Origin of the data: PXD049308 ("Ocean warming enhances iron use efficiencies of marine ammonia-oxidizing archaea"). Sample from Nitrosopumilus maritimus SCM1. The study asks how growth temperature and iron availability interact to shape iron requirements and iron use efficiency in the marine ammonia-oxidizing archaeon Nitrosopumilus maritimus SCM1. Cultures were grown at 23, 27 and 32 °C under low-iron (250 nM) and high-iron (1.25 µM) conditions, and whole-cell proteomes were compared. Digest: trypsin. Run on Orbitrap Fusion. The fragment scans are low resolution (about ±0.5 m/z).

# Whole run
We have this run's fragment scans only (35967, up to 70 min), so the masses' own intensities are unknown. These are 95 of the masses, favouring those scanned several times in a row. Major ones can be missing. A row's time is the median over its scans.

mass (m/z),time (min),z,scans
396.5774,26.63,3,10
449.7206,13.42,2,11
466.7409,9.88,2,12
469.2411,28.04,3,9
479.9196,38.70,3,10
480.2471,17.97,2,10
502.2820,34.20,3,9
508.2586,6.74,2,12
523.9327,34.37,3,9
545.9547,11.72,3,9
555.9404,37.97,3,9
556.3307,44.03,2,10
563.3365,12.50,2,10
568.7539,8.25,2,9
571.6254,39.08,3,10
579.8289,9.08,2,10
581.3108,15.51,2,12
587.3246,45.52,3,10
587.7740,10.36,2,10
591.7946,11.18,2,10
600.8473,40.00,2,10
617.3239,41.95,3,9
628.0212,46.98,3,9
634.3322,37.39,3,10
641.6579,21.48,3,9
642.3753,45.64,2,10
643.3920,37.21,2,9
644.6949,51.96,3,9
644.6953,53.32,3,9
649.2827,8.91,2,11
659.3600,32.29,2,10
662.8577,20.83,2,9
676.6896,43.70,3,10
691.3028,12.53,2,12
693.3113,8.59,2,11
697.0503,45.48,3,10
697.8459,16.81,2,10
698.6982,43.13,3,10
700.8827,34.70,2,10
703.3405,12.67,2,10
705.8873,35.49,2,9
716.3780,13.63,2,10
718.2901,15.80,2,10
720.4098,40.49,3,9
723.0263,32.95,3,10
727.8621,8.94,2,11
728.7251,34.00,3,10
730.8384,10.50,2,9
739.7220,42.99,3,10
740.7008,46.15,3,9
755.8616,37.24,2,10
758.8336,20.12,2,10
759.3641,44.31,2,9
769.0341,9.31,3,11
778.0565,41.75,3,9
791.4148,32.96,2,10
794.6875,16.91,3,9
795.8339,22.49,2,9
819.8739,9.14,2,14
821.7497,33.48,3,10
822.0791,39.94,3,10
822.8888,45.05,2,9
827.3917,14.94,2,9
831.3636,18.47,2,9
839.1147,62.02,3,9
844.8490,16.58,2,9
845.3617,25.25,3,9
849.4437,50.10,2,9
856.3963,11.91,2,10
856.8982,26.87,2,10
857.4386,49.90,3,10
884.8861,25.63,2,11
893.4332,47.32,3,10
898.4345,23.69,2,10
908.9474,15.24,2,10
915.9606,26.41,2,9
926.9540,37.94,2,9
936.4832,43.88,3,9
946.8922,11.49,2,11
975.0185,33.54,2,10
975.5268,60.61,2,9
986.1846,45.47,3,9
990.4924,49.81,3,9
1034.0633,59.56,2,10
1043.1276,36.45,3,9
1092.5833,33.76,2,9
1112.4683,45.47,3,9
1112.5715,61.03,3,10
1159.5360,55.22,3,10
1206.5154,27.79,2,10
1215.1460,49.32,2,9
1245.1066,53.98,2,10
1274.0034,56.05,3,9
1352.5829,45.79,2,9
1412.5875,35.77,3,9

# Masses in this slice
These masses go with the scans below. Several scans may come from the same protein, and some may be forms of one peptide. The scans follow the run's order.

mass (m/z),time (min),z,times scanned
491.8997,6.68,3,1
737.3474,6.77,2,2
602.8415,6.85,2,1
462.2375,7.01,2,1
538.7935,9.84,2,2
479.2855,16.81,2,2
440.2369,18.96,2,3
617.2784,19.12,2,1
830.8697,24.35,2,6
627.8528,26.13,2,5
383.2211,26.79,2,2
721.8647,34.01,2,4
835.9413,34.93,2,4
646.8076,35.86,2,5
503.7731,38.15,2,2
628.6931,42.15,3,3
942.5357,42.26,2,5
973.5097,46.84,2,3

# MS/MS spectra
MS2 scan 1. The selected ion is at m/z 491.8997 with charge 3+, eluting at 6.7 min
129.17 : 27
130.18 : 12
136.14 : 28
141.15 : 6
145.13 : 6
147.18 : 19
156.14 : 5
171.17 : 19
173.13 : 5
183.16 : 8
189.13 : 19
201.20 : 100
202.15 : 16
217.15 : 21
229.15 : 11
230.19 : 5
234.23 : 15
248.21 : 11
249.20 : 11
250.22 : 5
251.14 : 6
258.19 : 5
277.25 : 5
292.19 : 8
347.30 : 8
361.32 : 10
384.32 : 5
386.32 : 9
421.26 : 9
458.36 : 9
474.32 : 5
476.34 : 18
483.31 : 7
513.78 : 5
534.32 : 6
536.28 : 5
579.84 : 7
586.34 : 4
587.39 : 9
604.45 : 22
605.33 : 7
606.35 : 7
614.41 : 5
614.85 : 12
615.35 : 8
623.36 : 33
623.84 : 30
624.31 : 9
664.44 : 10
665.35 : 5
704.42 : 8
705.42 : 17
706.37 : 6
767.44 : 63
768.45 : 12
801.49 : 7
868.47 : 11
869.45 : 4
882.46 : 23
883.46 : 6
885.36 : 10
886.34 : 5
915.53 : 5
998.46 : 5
Peaks accounted for:
129.17: y1-H2O
147.18: y1
201.20: a2
229.15: b2
248.21: y2
361.32: y3
458.36: y8(2+) or y4-H2O
476.34: y4
513.78: y9-H2O(2+)
579.84: y10(2+)
623.36: y11(2+)
664.44: y6
665.35: y6 isotope
801.49: y7
915.53: y8
998.46: b9
Possible sequences:
  DLSNENHSTDLTK [0.99]
Source protein: Aminoglycoside N3'-acetyltransferase (Nmar_0144, A9A1S3)

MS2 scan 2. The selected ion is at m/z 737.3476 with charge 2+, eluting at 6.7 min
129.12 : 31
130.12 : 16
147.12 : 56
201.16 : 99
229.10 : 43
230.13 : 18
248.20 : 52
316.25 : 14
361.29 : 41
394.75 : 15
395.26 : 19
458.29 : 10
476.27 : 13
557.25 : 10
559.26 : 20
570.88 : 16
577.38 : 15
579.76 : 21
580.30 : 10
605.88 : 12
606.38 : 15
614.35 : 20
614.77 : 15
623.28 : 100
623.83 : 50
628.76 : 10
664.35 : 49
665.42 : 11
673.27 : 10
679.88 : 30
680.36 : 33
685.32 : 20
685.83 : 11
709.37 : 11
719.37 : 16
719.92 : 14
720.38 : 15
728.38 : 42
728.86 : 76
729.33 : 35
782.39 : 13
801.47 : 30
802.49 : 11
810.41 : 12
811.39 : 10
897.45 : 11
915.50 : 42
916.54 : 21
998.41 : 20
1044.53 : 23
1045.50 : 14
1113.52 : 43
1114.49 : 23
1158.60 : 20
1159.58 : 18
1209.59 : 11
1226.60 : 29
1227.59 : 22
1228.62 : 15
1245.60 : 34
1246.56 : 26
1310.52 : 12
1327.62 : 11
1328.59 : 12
The same neutral mass as scan 1, at another charge and at about the same time. Recurring here: scan 1's y2, y3, y4, y6, y7, y8, y10(2+) and y11(2+).
Peaks accounted for:
129.12: y1-H2O
147.12: y1
201.16: a2
229.10: b2
248.20: y2
316.25: b3
361.29: y3
458.29: y4-H2O or y8(2+)
476.27: y4
557.25: b10(2+)
559.26: b5
577.38: y5
579.76: y10(2+)
623.28: y11(2+)
664.35: y6
665.42: y6 isotope
673.27: b6
679.88: y12(2+)
728.38: precursor-H2O(2+)
782.39: a7
801.47: y7
802.49: y7 isotope
810.41: b7
897.45: b8
915.50: y8
916.54: y8 isotope
998.41: b9
1044.53: y9
1045.50: y9 isotope
1113.52: b10
1114.49: b10 isotope
1158.60: y10
1159.58: y10 isotope
1209.59: b11-NH3
1226.60: b11
1245.60: y11
1246.56: y11 isotope
1310.52: b12-NH3
1327.62: b12
Possible sequences:
  DLSNENHSTDLTK [0.99]
Source protein: Aminoglycoside N3'-acetyltransferase (Nmar_0144, A9A1S3)

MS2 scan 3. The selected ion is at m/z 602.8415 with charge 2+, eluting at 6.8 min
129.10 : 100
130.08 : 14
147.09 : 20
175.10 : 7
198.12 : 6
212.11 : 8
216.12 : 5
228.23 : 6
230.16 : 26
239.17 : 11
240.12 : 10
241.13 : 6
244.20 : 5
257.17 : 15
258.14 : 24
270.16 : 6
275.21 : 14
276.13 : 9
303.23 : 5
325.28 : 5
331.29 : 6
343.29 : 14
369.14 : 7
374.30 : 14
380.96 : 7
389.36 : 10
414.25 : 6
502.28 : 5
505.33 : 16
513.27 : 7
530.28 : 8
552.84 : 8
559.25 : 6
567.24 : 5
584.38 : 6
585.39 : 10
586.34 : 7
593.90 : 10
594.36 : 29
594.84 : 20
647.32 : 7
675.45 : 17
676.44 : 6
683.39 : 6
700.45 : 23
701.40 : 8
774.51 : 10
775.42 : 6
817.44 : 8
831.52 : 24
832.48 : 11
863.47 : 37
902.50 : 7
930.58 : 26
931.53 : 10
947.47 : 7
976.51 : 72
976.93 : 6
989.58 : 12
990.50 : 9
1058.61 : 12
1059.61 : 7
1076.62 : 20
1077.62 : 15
Peaks accounted for:
129.10: y1-H2O
147.09: y1
198.12: b2-H2O
216.12: b2
257.17: y2-H2O
258.14: y2-NH3
275.21: y2 or a3
303.23: b3
374.30: y3
414.25: b4-NH3
505.33: y4
513.27: b5-NH3
584.38: b6-NH3
593.90: precursor-H2O(2+)
675.45: y6
676.44: y6 isotope
683.39: b7-NH3
700.45: b7
701.40: b7 isotope
774.51: y7
831.52: b8
832.48: b8 isotope
930.58: b9
931.53: b9 isotope
989.58: y9
990.50: y9 isotope
1058.61: b10
1076.62: y10
1077.62: y10 isotope
Possible sequences:
  KSSQVAVMVQK [0.99]
Source protein: A-type ATP synthase subunit D (atpD, A9A2Q8)

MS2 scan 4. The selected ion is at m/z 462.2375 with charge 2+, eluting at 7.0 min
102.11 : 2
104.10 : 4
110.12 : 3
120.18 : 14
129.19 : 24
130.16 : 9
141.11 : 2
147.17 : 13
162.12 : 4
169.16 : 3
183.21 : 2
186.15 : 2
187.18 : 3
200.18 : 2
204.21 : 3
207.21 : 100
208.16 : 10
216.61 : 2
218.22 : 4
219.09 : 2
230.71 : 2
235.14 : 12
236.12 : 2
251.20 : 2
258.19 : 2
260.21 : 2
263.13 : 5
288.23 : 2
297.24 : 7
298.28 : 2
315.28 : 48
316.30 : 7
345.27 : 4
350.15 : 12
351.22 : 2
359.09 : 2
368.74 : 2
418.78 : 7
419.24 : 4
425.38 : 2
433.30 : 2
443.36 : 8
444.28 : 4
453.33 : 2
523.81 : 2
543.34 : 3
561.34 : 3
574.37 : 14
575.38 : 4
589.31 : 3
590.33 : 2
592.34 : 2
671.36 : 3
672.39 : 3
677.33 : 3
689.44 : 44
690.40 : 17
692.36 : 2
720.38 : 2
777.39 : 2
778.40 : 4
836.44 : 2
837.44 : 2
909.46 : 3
Peaks accounted for:
104.10: imm. M
120.18: imm. F
129.19: y1-H2O
147.17: y1
207.21: a2
218.22: y2
235.14: b2
297.24: y3-H2O
315.28: y3
350.15: b3
351.22: b3 isotope
418.78: y7(2+)
443.36: y4
574.37: y5
575.38: y5 isotope
671.36: y6-H2O
689.44: y6
690.40: y6 isotope
777.39: b7
836.44: y7
Possible sequences:
  SFDMKPAK [0.99]
Source protein: 3-dehydroquinate synthase (aroB', A9A235)

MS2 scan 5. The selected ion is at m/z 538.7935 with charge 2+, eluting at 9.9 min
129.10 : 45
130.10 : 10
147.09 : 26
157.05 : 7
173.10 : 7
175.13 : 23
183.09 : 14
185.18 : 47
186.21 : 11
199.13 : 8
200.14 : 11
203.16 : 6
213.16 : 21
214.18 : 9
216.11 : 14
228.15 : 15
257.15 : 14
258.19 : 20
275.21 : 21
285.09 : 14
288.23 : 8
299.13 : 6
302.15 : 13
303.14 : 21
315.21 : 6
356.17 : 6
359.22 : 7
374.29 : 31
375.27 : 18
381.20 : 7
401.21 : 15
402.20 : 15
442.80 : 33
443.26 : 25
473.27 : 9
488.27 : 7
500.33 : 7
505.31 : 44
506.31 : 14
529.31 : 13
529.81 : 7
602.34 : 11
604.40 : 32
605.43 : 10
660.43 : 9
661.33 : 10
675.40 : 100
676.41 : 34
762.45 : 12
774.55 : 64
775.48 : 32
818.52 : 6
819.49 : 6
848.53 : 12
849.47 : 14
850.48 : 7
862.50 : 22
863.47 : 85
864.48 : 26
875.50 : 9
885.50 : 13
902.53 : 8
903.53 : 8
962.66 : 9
Relative to scan 3, this peptide measures about 128.10 Da lighter. Recurring here: that scan's y3, y4, y6 and y7. Moved by the same mass: scan 3's b3 to 175.13 (b2 here).
Peaks accounted for:
129.10: y1-H2O
147.09: a2 or y1
157.05: b2-H2O
175.13: b2
257.15: y2-H2O
258.19: y2-NH3
275.21: y2 or a3
285.09: b3-H2O
303.14: b3
356.17: y3-H2O
374.29: y3
402.20: b4
473.27: b5
488.27: y4-NH3
505.31: y4
506.31: y4 isotope
529.81: precursor-H2O(2+)
604.40: y5
605.43: y5 isotope
675.40: y6
676.41: y6 isotope
774.55: y7
775.48: y7 isotope
885.50: y8-NH3
902.53: y8
Possible sequences:
  SSQVAVMVQK [0.99]
Source protein: A-type ATP synthase subunit D (atpD, A9A2Q8)

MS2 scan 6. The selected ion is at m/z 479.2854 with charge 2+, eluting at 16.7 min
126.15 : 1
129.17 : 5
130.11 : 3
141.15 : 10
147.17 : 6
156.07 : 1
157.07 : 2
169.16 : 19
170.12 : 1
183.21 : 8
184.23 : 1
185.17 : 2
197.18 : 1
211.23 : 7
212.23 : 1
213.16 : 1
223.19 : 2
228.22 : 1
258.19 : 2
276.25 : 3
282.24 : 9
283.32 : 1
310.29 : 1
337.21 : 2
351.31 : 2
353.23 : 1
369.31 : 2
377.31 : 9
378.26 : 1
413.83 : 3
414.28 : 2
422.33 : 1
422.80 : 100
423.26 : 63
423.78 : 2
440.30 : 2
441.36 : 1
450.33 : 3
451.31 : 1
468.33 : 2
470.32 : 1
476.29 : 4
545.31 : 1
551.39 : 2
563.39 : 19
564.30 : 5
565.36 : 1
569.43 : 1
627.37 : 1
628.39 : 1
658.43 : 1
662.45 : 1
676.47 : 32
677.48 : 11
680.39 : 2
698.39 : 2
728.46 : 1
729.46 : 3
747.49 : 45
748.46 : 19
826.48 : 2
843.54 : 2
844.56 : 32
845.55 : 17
Peaks accounted for:
129.17: y1-H2O
147.17: y1
183.21: a2
211.23: b2
258.19: y2-H2O
276.25: y2
282.24: b3
377.31: y3
378.26: y3 isotope
413.83: y8-H2O(2+)
422.80: y8(2+)
476.29: y4
563.39: y5
564.30: y5 isotope
676.47: y6
677.48: y6 isotope
729.46: y7-H2O
747.49: y7
748.46: y7 isotope
826.48: y8-H2O
844.56: y8
845.55: y8 isotope
Possible sequences:
  IPALSVTEK [0.99]
Source protein: A-type ATP synthase subunit D (atpD, A9A2Q8)

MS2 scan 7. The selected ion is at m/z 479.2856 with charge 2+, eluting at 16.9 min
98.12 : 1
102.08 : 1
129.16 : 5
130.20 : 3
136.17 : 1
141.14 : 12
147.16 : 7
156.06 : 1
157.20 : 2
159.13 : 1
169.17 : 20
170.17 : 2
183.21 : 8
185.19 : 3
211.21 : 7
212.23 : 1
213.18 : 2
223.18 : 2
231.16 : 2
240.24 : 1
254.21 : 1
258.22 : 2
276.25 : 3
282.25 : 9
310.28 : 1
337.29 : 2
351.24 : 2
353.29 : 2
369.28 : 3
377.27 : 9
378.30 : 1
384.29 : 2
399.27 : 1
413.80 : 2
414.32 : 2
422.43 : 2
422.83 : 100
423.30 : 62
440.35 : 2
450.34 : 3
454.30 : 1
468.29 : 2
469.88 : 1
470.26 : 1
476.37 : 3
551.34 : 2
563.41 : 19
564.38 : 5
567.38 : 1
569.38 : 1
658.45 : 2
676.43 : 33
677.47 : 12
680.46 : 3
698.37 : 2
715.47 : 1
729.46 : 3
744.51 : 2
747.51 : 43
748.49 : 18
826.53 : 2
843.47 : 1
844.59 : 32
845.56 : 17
The same precursor as scan 6 and at about the same time. The peaks in common include that scan's y2, y3, y4, y5, y6, y7, y8 and y8(2+).
Peaks accounted for:
129.16: y1-H2O
147.16: y1
183.21: a2
211.21: b2
258.22: y2-H2O
276.25: y2
282.25: b3
377.27: y3
378.30: y3 isotope
422.83: y8(2+)
476.37: y4
563.41: y5
564.38: y5 isotope
676.43: y6
677.47: y6 isotope
729.46: y7-H2O
747.51: y7
748.49: y7 isotope
844.59: y8
845.56: y8 isotope
Possible sequences:
  IPALSVTEK [0.99]
Source protein: A-type ATP synthase subunit D (atpD, A9A2Q8)

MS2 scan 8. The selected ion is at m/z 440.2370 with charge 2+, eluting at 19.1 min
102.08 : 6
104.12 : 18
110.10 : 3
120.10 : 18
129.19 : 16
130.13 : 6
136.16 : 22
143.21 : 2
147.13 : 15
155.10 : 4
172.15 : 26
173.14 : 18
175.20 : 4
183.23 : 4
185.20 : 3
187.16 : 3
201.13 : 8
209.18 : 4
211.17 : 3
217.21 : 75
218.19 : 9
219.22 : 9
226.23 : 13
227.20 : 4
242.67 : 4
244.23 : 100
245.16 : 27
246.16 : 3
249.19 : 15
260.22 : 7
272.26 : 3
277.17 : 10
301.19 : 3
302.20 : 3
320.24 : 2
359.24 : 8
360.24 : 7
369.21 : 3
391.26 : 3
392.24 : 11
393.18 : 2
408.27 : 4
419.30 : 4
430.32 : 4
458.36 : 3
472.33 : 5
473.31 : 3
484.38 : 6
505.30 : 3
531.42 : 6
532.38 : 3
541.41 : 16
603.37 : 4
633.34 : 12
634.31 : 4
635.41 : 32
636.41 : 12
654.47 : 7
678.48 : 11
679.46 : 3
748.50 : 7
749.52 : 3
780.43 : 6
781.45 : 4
Peaks accounted for:
129.19: y1-H2O
136.16: imm. Y
147.13: y1
217.21: a2
226.23: y2-H2O
244.23: y2
245.16: b2
359.24: y3
408.27: b3
472.33: y4
635.41: y5
636.41: b5
748.50: y6
749.52: y6 isotope
Possible sequences:
  MIYLDPK [0.99]
Source protein: 3-dehydroquinate synthase (aroB', A9A235)

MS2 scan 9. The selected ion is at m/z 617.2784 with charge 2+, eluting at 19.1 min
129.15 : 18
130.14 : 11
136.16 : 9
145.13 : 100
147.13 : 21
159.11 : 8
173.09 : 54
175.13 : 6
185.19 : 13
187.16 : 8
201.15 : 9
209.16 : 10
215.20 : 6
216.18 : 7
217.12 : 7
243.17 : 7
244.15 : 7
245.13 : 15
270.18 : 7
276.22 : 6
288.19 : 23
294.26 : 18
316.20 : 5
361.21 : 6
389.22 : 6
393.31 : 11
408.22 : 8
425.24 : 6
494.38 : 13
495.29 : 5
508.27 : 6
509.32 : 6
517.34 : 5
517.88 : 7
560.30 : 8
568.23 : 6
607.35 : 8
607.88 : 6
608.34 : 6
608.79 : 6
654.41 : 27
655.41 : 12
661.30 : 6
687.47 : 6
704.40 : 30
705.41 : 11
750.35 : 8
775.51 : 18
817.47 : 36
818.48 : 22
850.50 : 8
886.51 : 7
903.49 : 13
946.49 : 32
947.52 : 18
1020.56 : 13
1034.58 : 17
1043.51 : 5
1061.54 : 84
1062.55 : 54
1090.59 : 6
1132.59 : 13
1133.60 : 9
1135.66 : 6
Peaks accounted for:
129.15: y1-H2O
136.16: imm. Y
145.13: a2
147.13: y1
173.09: b2
270.18: b3-H2O
276.22: y2-H2O
288.19: b3
294.26: y2
389.22: a4
393.31: y3
494.38: y4
495.29: y4 isotope
654.41: y5
655.41: y5 isotope
817.47: y6
818.48: y6 isotope
946.49: y7
947.52: y7 isotope
1043.51: y8-H2O
1061.54: y8
1062.55: y8 isotope
1132.59: y9
1133.60: y9 isotope
Possible sequences:
  TADEYC(cam)TVFK [0.99]
Source protein: Aminoglycoside N3'-acetyltransferase (Nmar_0144, A9A1S3)

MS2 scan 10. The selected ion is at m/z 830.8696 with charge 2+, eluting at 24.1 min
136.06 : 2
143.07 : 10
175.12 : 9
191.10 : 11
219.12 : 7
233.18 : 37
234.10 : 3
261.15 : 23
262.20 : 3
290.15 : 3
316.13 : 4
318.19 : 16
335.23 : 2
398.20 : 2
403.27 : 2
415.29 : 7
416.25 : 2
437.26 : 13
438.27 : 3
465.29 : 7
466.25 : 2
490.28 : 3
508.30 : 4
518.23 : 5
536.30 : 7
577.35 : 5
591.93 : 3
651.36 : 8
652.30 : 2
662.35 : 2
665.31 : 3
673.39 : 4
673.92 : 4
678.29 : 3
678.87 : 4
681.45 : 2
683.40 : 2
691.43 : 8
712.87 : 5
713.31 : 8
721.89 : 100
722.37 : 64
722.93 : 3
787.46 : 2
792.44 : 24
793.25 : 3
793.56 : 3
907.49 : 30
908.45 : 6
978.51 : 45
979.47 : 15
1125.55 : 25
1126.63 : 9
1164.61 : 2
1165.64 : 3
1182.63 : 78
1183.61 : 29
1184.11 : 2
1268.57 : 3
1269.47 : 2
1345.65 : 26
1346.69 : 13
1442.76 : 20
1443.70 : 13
Peaks accounted for:
136.06: imm. Y
175.12: y1
191.10: a2
219.12: b2
290.15: y2
316.13: b3
403.27: y3
490.28: y4
508.30: a5
518.23: b5-H2O
536.30: b5
577.35: y5
591.93: y11(2+)
665.31: b6-H2O
683.40: b6
691.43: y6
712.87: y13-H2O(2+)
721.89: y13(2+)
792.44: y7
793.25: y7 isotope
907.49: y8
908.45: y8 isotope
978.51: y9
979.47: y9 isotope
1125.55: y10
1126.63: y10 isotope
1164.61: y11-H2O
1165.64: y11-NH3
1182.63: y11
1183.61: y11 isotope
1345.65: y12
1346.69: y12 isotope
1442.76: y13
1443.70: y13 isotope
Possible sequences:
  SMPYGFADTNSSIDR [0.99]
Source protein: A-type ATP synthase subunit D (atpD, A9A2Q8)

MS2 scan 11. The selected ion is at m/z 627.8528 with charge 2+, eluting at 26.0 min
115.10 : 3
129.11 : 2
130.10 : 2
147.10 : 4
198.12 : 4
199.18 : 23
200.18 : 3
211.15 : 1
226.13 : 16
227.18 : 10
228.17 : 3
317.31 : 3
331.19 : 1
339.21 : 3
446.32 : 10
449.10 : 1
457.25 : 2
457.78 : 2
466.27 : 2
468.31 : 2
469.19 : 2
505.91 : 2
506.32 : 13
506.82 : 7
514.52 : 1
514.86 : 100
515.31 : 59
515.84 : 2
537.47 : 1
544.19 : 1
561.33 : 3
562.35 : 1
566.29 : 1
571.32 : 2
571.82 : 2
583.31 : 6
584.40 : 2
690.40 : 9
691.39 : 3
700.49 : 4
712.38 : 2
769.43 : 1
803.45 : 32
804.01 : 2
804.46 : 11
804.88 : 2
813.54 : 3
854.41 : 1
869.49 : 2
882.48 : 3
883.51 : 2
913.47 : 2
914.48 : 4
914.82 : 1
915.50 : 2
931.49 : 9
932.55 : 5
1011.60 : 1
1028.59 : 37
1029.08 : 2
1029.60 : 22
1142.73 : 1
Peaks accounted for:
129.11: y1-H2O
147.10: y1
199.18: a2
227.18: b2
317.31: y3
446.32: y4
514.86: y9(2+)
561.33: y5
562.35: y5 isotope
690.40: y6
691.39: y6 isotope
803.45: y7
914.48: y8-NH3
931.49: y8
932.55: y8 isotope
1028.59: y9
Possible sequences:
  LLPQLEDEGIK [0.99]
Source protein: 3-dehydroquinate synthase (aroB', A9A235)

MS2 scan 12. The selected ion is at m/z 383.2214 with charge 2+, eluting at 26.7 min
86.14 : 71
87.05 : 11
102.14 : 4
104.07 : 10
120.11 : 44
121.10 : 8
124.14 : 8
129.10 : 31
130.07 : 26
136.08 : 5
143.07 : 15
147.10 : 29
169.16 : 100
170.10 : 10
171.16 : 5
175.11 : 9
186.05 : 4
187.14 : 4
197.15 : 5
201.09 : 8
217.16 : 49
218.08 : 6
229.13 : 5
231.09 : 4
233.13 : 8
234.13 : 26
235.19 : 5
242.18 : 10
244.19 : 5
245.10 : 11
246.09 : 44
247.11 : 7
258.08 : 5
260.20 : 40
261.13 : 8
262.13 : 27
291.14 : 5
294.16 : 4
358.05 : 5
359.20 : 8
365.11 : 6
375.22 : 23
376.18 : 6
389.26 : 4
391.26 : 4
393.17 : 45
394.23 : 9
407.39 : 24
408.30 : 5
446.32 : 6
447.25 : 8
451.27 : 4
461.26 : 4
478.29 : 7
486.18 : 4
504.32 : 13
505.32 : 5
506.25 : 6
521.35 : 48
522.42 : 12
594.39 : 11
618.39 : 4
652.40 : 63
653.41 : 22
Peaks accounted for: no ion series assigned
Possible sequences: unassigned

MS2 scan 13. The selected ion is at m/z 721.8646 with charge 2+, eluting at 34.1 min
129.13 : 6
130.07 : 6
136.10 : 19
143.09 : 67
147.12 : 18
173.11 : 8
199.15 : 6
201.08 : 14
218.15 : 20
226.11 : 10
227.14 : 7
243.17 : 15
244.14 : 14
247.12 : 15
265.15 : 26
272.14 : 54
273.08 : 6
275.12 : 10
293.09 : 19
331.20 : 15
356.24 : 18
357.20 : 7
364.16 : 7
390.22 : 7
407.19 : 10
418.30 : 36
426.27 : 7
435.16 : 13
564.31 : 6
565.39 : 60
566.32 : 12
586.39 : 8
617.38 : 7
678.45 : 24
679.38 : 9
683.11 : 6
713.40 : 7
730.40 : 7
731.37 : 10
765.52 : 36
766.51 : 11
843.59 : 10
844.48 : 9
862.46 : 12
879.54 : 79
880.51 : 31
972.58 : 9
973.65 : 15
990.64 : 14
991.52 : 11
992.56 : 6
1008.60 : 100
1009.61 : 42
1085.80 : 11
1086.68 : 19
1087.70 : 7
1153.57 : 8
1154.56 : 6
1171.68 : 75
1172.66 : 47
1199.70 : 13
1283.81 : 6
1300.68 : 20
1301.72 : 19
Peaks accounted for:
129.13: y1-H2O
130.07: y1-NH3
136.10: imm. Y
143.09: b2
147.12: y1
201.08: y2-NH3
218.15: y2
272.14: b3
331.20: y3
407.19: a4
418.30: y4
435.16: b4
564.31: b5
565.39: y5
566.32: y5 isotope
586.39: y10(2+)
678.45: y6
679.38: y6 isotope
765.52: y7
766.51: y7 isotope
862.46: y8-NH3
879.54: y8
880.51: y8 isotope
990.64: y9-H2O
1008.60: y9
1009.61: y9 isotope
1153.57: y10-H2O
1171.68: y10
1172.66: y10 isotope
1300.68: y11
1301.72: y11 isotope
Possible sequences:
  AAEYENSIFSLAK [0.99]
Source protein: A-type ATP synthase subunit D (atpD, A9A2Q8)

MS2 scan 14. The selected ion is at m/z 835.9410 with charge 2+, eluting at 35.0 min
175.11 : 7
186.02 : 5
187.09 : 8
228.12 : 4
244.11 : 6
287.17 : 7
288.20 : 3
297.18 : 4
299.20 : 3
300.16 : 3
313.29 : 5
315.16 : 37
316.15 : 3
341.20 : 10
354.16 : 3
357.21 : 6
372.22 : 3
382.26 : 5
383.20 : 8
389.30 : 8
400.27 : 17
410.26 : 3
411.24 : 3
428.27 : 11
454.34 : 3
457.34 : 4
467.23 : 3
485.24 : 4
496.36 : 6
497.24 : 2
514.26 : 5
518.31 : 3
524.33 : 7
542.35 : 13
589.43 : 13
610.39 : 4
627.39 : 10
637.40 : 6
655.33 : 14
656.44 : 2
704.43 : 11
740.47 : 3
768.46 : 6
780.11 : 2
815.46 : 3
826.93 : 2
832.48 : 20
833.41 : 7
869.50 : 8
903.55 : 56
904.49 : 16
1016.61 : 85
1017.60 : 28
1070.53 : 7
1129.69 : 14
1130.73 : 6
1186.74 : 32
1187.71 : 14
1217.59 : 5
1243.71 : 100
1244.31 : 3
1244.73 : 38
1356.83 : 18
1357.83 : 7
Peaks accounted for:
175.11: y1
186.02: b3
287.17: a4
297.18: b4-H2O
315.16: b4
372.22: y3-NH3
389.30: y3
400.27: a5
410.26: b5-H2O
428.27: b5
457.34: a6
467.23: b6-H2O
485.24: b6
514.26: a7
518.31: y4
524.33: b7-H2O
542.35: b7
589.43: y5
627.39: a8
637.40: b8-H2O
655.33: b8
656.44: b8 isotope
704.43: y6
740.47: a9
768.46: b9
815.46: y7-NH3
832.48: y7
833.41: y7 isotope
903.55: y8
904.49: y8 isotope
1016.61: y9
1017.60: y9 isotope
1129.69: y10
1130.73: y10 isotope
1186.74: y11
1187.71: y11 isotope
1243.71: y12
1356.83: y13
1357.83: y13 isotope
Possible sequences:
  AGGEIGGIIAQDAETIR [0.99]
Source protein: 3-dehydroquinate synthase (aroB', A9A235)

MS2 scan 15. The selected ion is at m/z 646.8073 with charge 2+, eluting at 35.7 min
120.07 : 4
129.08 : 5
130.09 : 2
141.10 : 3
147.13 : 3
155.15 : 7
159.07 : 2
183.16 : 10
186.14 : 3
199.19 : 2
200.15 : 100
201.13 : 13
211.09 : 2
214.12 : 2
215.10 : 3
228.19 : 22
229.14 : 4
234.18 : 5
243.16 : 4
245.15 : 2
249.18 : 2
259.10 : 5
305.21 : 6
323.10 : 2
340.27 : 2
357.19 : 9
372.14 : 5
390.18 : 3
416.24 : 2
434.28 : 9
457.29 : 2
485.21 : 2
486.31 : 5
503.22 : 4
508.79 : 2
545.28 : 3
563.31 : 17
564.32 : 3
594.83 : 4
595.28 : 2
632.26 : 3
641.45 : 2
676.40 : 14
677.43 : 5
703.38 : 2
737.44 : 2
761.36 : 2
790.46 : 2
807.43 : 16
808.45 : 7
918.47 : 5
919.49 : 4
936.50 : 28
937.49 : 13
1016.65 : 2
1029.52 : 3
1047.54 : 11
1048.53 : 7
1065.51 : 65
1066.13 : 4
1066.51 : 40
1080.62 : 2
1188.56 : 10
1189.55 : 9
Peaks accounted for:
129.08: y1-H2O
147.13: y1
200.15: a2
211.09: b2-NH3
228.19: b2
234.18: y2
305.21: y3
340.27: b3-NH3
357.19: b3
416.24: y4-H2O
434.28: y4
486.31: b4
545.28: y5-H2O
563.31: y5
564.32: y5 isotope
676.40: y6
677.43: y6 isotope
790.46: y7-NH3
807.43: y7
808.45: y7 isotope
918.47: y8-H2O
936.50: y8
937.49: y8 isotope
1047.54: y9-H2O
1065.51: y9
Possible sequences:
  NIEEMIEEASK [0.99]
Source protein: A-type ATP synthase subunit D (atpD, A9A2Q8)

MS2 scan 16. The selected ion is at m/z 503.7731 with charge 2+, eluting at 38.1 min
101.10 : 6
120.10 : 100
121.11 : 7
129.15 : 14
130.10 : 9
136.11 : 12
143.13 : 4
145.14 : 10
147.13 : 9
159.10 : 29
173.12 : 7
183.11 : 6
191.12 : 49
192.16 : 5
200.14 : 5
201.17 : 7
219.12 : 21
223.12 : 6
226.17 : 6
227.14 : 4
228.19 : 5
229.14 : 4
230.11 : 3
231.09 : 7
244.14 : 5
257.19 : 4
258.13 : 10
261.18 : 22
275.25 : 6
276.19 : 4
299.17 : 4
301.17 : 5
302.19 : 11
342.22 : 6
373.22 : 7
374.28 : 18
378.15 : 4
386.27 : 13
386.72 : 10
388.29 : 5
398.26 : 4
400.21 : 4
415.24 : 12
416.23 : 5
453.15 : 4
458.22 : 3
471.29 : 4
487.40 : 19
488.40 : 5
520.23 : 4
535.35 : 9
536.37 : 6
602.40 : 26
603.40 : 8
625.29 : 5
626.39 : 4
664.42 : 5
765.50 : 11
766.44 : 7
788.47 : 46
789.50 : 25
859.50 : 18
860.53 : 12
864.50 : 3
Peaks accounted for:
129.15: y1-H2O
147.13: y1
159.10: imm. W
191.12: a2
201.17: b2-H2O
219.12: b2
261.18: y2
374.28: y3
487.40: y4
488.40: y4 isotope
520.23: b4
602.40: y5
603.40: y5 isotope
788.47: y6
789.50: y6 isotope
859.50: y7
Possible sequences:
  FAWDILNK [0.99]
Source protein: Roadblock/LC7 family protein (Nmar_0370, A9A567)

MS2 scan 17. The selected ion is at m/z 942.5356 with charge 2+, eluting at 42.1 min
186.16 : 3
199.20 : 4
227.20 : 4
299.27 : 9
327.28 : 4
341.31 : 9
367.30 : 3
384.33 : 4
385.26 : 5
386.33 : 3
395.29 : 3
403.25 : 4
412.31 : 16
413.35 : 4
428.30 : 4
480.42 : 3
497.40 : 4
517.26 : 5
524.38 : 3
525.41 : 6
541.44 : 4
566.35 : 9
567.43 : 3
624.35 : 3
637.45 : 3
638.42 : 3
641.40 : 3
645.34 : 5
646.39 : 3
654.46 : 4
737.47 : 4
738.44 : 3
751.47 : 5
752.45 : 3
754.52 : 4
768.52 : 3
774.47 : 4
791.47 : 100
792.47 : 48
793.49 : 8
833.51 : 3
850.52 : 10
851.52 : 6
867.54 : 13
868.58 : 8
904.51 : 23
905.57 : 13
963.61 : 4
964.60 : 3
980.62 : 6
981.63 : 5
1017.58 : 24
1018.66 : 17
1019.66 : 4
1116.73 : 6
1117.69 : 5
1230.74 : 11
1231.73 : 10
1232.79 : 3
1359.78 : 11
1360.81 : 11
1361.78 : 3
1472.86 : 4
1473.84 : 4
Peaks accounted for:
199.20: a2
227.20: b2
341.31: b3
384.33: a4
385.26: y3-H2O
395.29: b4-NH3
403.25: y3
412.31: b4
413.35: b4 isotope
497.40: a5
525.41: b5
566.35: y4
567.43: y4 isotope
637.45: b6-NH3
654.46: b6
751.47: b7-NH3
752.45: b7-NH3 isotope
768.52: b7
774.47: y6-NH3
791.47: y6
792.47: y6 isotope
850.52: b8-NH3
851.52: b8-NH3 isotope
867.54: b8
868.58: b8 isotope
904.51: y7
905.57: y7 isotope
963.61: b9-NH3
964.60: b9-NH3 isotope
980.62: b9
1017.58: y8
1018.66: y8 isotope
1116.73: y9
1117.69: y9 isotope
1230.74: y10
1231.73: y10 isotope
1359.78: y11
1360.81: y11 isotope
1472.86: y12
1473.84: y12 isotope
Possible sequences:
  LLNALENVIIPQYQQK [0.99]
Source protein: A-type ATP synthase subunit D (atpD, A9A2Q8)

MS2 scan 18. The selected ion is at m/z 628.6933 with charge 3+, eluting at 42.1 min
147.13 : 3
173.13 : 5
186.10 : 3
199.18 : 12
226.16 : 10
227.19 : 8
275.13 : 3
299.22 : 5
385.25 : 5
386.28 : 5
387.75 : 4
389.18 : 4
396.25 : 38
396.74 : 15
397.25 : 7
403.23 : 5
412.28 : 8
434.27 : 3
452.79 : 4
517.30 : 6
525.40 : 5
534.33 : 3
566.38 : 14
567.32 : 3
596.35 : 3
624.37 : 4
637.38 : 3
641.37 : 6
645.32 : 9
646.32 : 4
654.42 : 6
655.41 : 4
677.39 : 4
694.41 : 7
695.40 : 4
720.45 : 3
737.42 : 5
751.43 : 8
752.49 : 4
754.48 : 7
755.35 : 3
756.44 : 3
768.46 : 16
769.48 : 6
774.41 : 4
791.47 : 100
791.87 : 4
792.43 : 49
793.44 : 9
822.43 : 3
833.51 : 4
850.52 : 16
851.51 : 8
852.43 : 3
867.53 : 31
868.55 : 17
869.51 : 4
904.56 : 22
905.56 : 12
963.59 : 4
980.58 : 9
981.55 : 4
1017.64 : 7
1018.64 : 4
The same neutral mass as scan 17, at another charge and at about the same time. Shared peaks include that scan's b7, b8, b9, y3, y4, y6, y7 and y8.
Peaks accounted for:
147.13: y1
199.18: a2
275.13: y2
386.28: y3-NH3
396.25: y6(2+)
403.23: y3
412.28: b4
434.27: b8(2+)
452.79: y7(2+)
525.40: b5
566.38: y4
567.32: y4 isotope
637.38: b6-NH3
654.42: b6
677.39: y5-NH3
694.41: y5
695.40: y5 isotope
751.43: b7-NH3
752.49: b7-NH3 isotope
768.46: b7
769.48: b7 isotope
774.41: y6-NH3
791.47: y6
850.52: b8-NH3
851.51: b8-NH3 isotope
867.53: b8
868.55: b8 isotope
904.56: y7
905.56: y7 isotope
963.59: b9-NH3
980.58: b9
981.55: b9 isotope
1017.64: y8
1018.64: y8 isotope
Possible sequences:
  LLNALENVIIPQYQQK [0.99]
Source protein: A-type ATP synthase subunit D (atpD, A9A2Q8)

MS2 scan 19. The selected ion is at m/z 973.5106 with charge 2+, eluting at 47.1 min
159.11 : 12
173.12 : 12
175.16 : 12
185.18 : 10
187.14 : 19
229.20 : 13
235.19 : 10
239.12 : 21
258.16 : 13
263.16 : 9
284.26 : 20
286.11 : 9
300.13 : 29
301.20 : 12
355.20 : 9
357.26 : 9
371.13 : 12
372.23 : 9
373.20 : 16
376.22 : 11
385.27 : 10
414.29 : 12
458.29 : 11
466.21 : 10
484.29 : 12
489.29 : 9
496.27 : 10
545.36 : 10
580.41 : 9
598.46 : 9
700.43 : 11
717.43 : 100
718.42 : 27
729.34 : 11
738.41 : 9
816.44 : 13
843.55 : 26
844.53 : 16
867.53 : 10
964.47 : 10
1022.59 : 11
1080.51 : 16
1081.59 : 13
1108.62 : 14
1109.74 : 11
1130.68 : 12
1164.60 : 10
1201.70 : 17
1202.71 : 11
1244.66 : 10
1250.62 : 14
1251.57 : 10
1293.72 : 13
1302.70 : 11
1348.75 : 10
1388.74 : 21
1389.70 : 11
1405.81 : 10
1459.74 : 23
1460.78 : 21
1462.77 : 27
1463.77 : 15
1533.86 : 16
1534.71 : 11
Peaks accounted for:
159.11: a2
187.14: b2
300.13: b3
376.22: y3
385.27: a4
484.29: b5
489.29: y4
580.41: b7-H2O
598.46: b7
717.43: y6
718.42: y6 isotope
816.44: y7 or b9
964.47: precursor-H2O(2+)
1130.68: y10
1201.70: y11
1202.71: y11 isotope
1348.75: y12
1388.74: y13-NH3
1389.70: y13-NH3 isotope
1405.81: y13
1462.77: y14
1463.77: y14 isotope
1533.86: y15
1534.71: y15 isotope
Possible sequences:
  GELIAGGFASNIVPMLNDK [0.99]
Source protein: Roadblock/LC7 family protein (Nmar_0370, A9A567)

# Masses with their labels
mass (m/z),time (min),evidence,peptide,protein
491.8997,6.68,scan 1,DLSNENHSTDLTK,Aminoglycoside N3'-acetyltransferase (A9A1S3)
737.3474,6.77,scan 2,DLSNENHSTDLTK,Aminoglycoside N3'-acetyltransferase (A9A1S3)
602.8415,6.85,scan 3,KSSQVAVMVQK,atpD
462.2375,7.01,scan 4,SFDMKPAK,aroB'
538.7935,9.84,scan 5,SSQVAVMVQK,atpD
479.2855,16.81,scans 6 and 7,IPALSVTEK,atpD
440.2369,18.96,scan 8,MIYLDPK,aroB'
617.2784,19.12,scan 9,TADEYC(cam)TVFK,Aminoglycoside N3'-acetyltransferase (A9A1S3)
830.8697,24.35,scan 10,SMPYGFADTNSSIDR,atpD
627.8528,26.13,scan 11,LLPQLEDEGIK,aroB'
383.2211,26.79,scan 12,unknown,-
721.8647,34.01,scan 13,AAEYENSIFSLAK,atpD
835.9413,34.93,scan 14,AGGEIGGIIAQDAETIR,aroB'
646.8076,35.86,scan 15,NIEEMIEEASK,atpD
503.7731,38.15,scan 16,FAWDILNK,Roadblock/LC7 family protein (A9A567)
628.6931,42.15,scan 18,LLNALENVIIPQYQQK,atpD
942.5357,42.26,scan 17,LLNALENVIIPQYQQK,atpD
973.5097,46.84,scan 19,GELIAGGFASNIVPMLNDK,Roadblock/LC7 family protein (A9A567)

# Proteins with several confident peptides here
- Scans 1, 2 and 9: 2 peptides of Aminoglycoside N3'-acetyltransferase (Nmar_0144, A9A1S3). These scans cover residues 44-53 and 200-212 of its 261 residues.
- Scans 3, 5, 6, 7, 10, 13, 15, 17 and 18: 7 peptides of A-type ATP synthase subunit D (atpD, A9A2Q8). These scans cover residues 19-29, 41-51, 104-112, 116-130, 145-157 and 165-180 of its 209 residues.
- Scans 4, 8, 11 and 14: 4 peptides of 3-dehydroquinate synthase (aroB', A9A235). These scans cover residues 21-38, 171-178 and 293-309 of its 353 residues.
- Scans 16 and 19: 2 peptides of Roadblock/LC7 family protein (Nmar_0370, A9A567). These scans cover residues 33-51 and 112-119 of its 130 residues.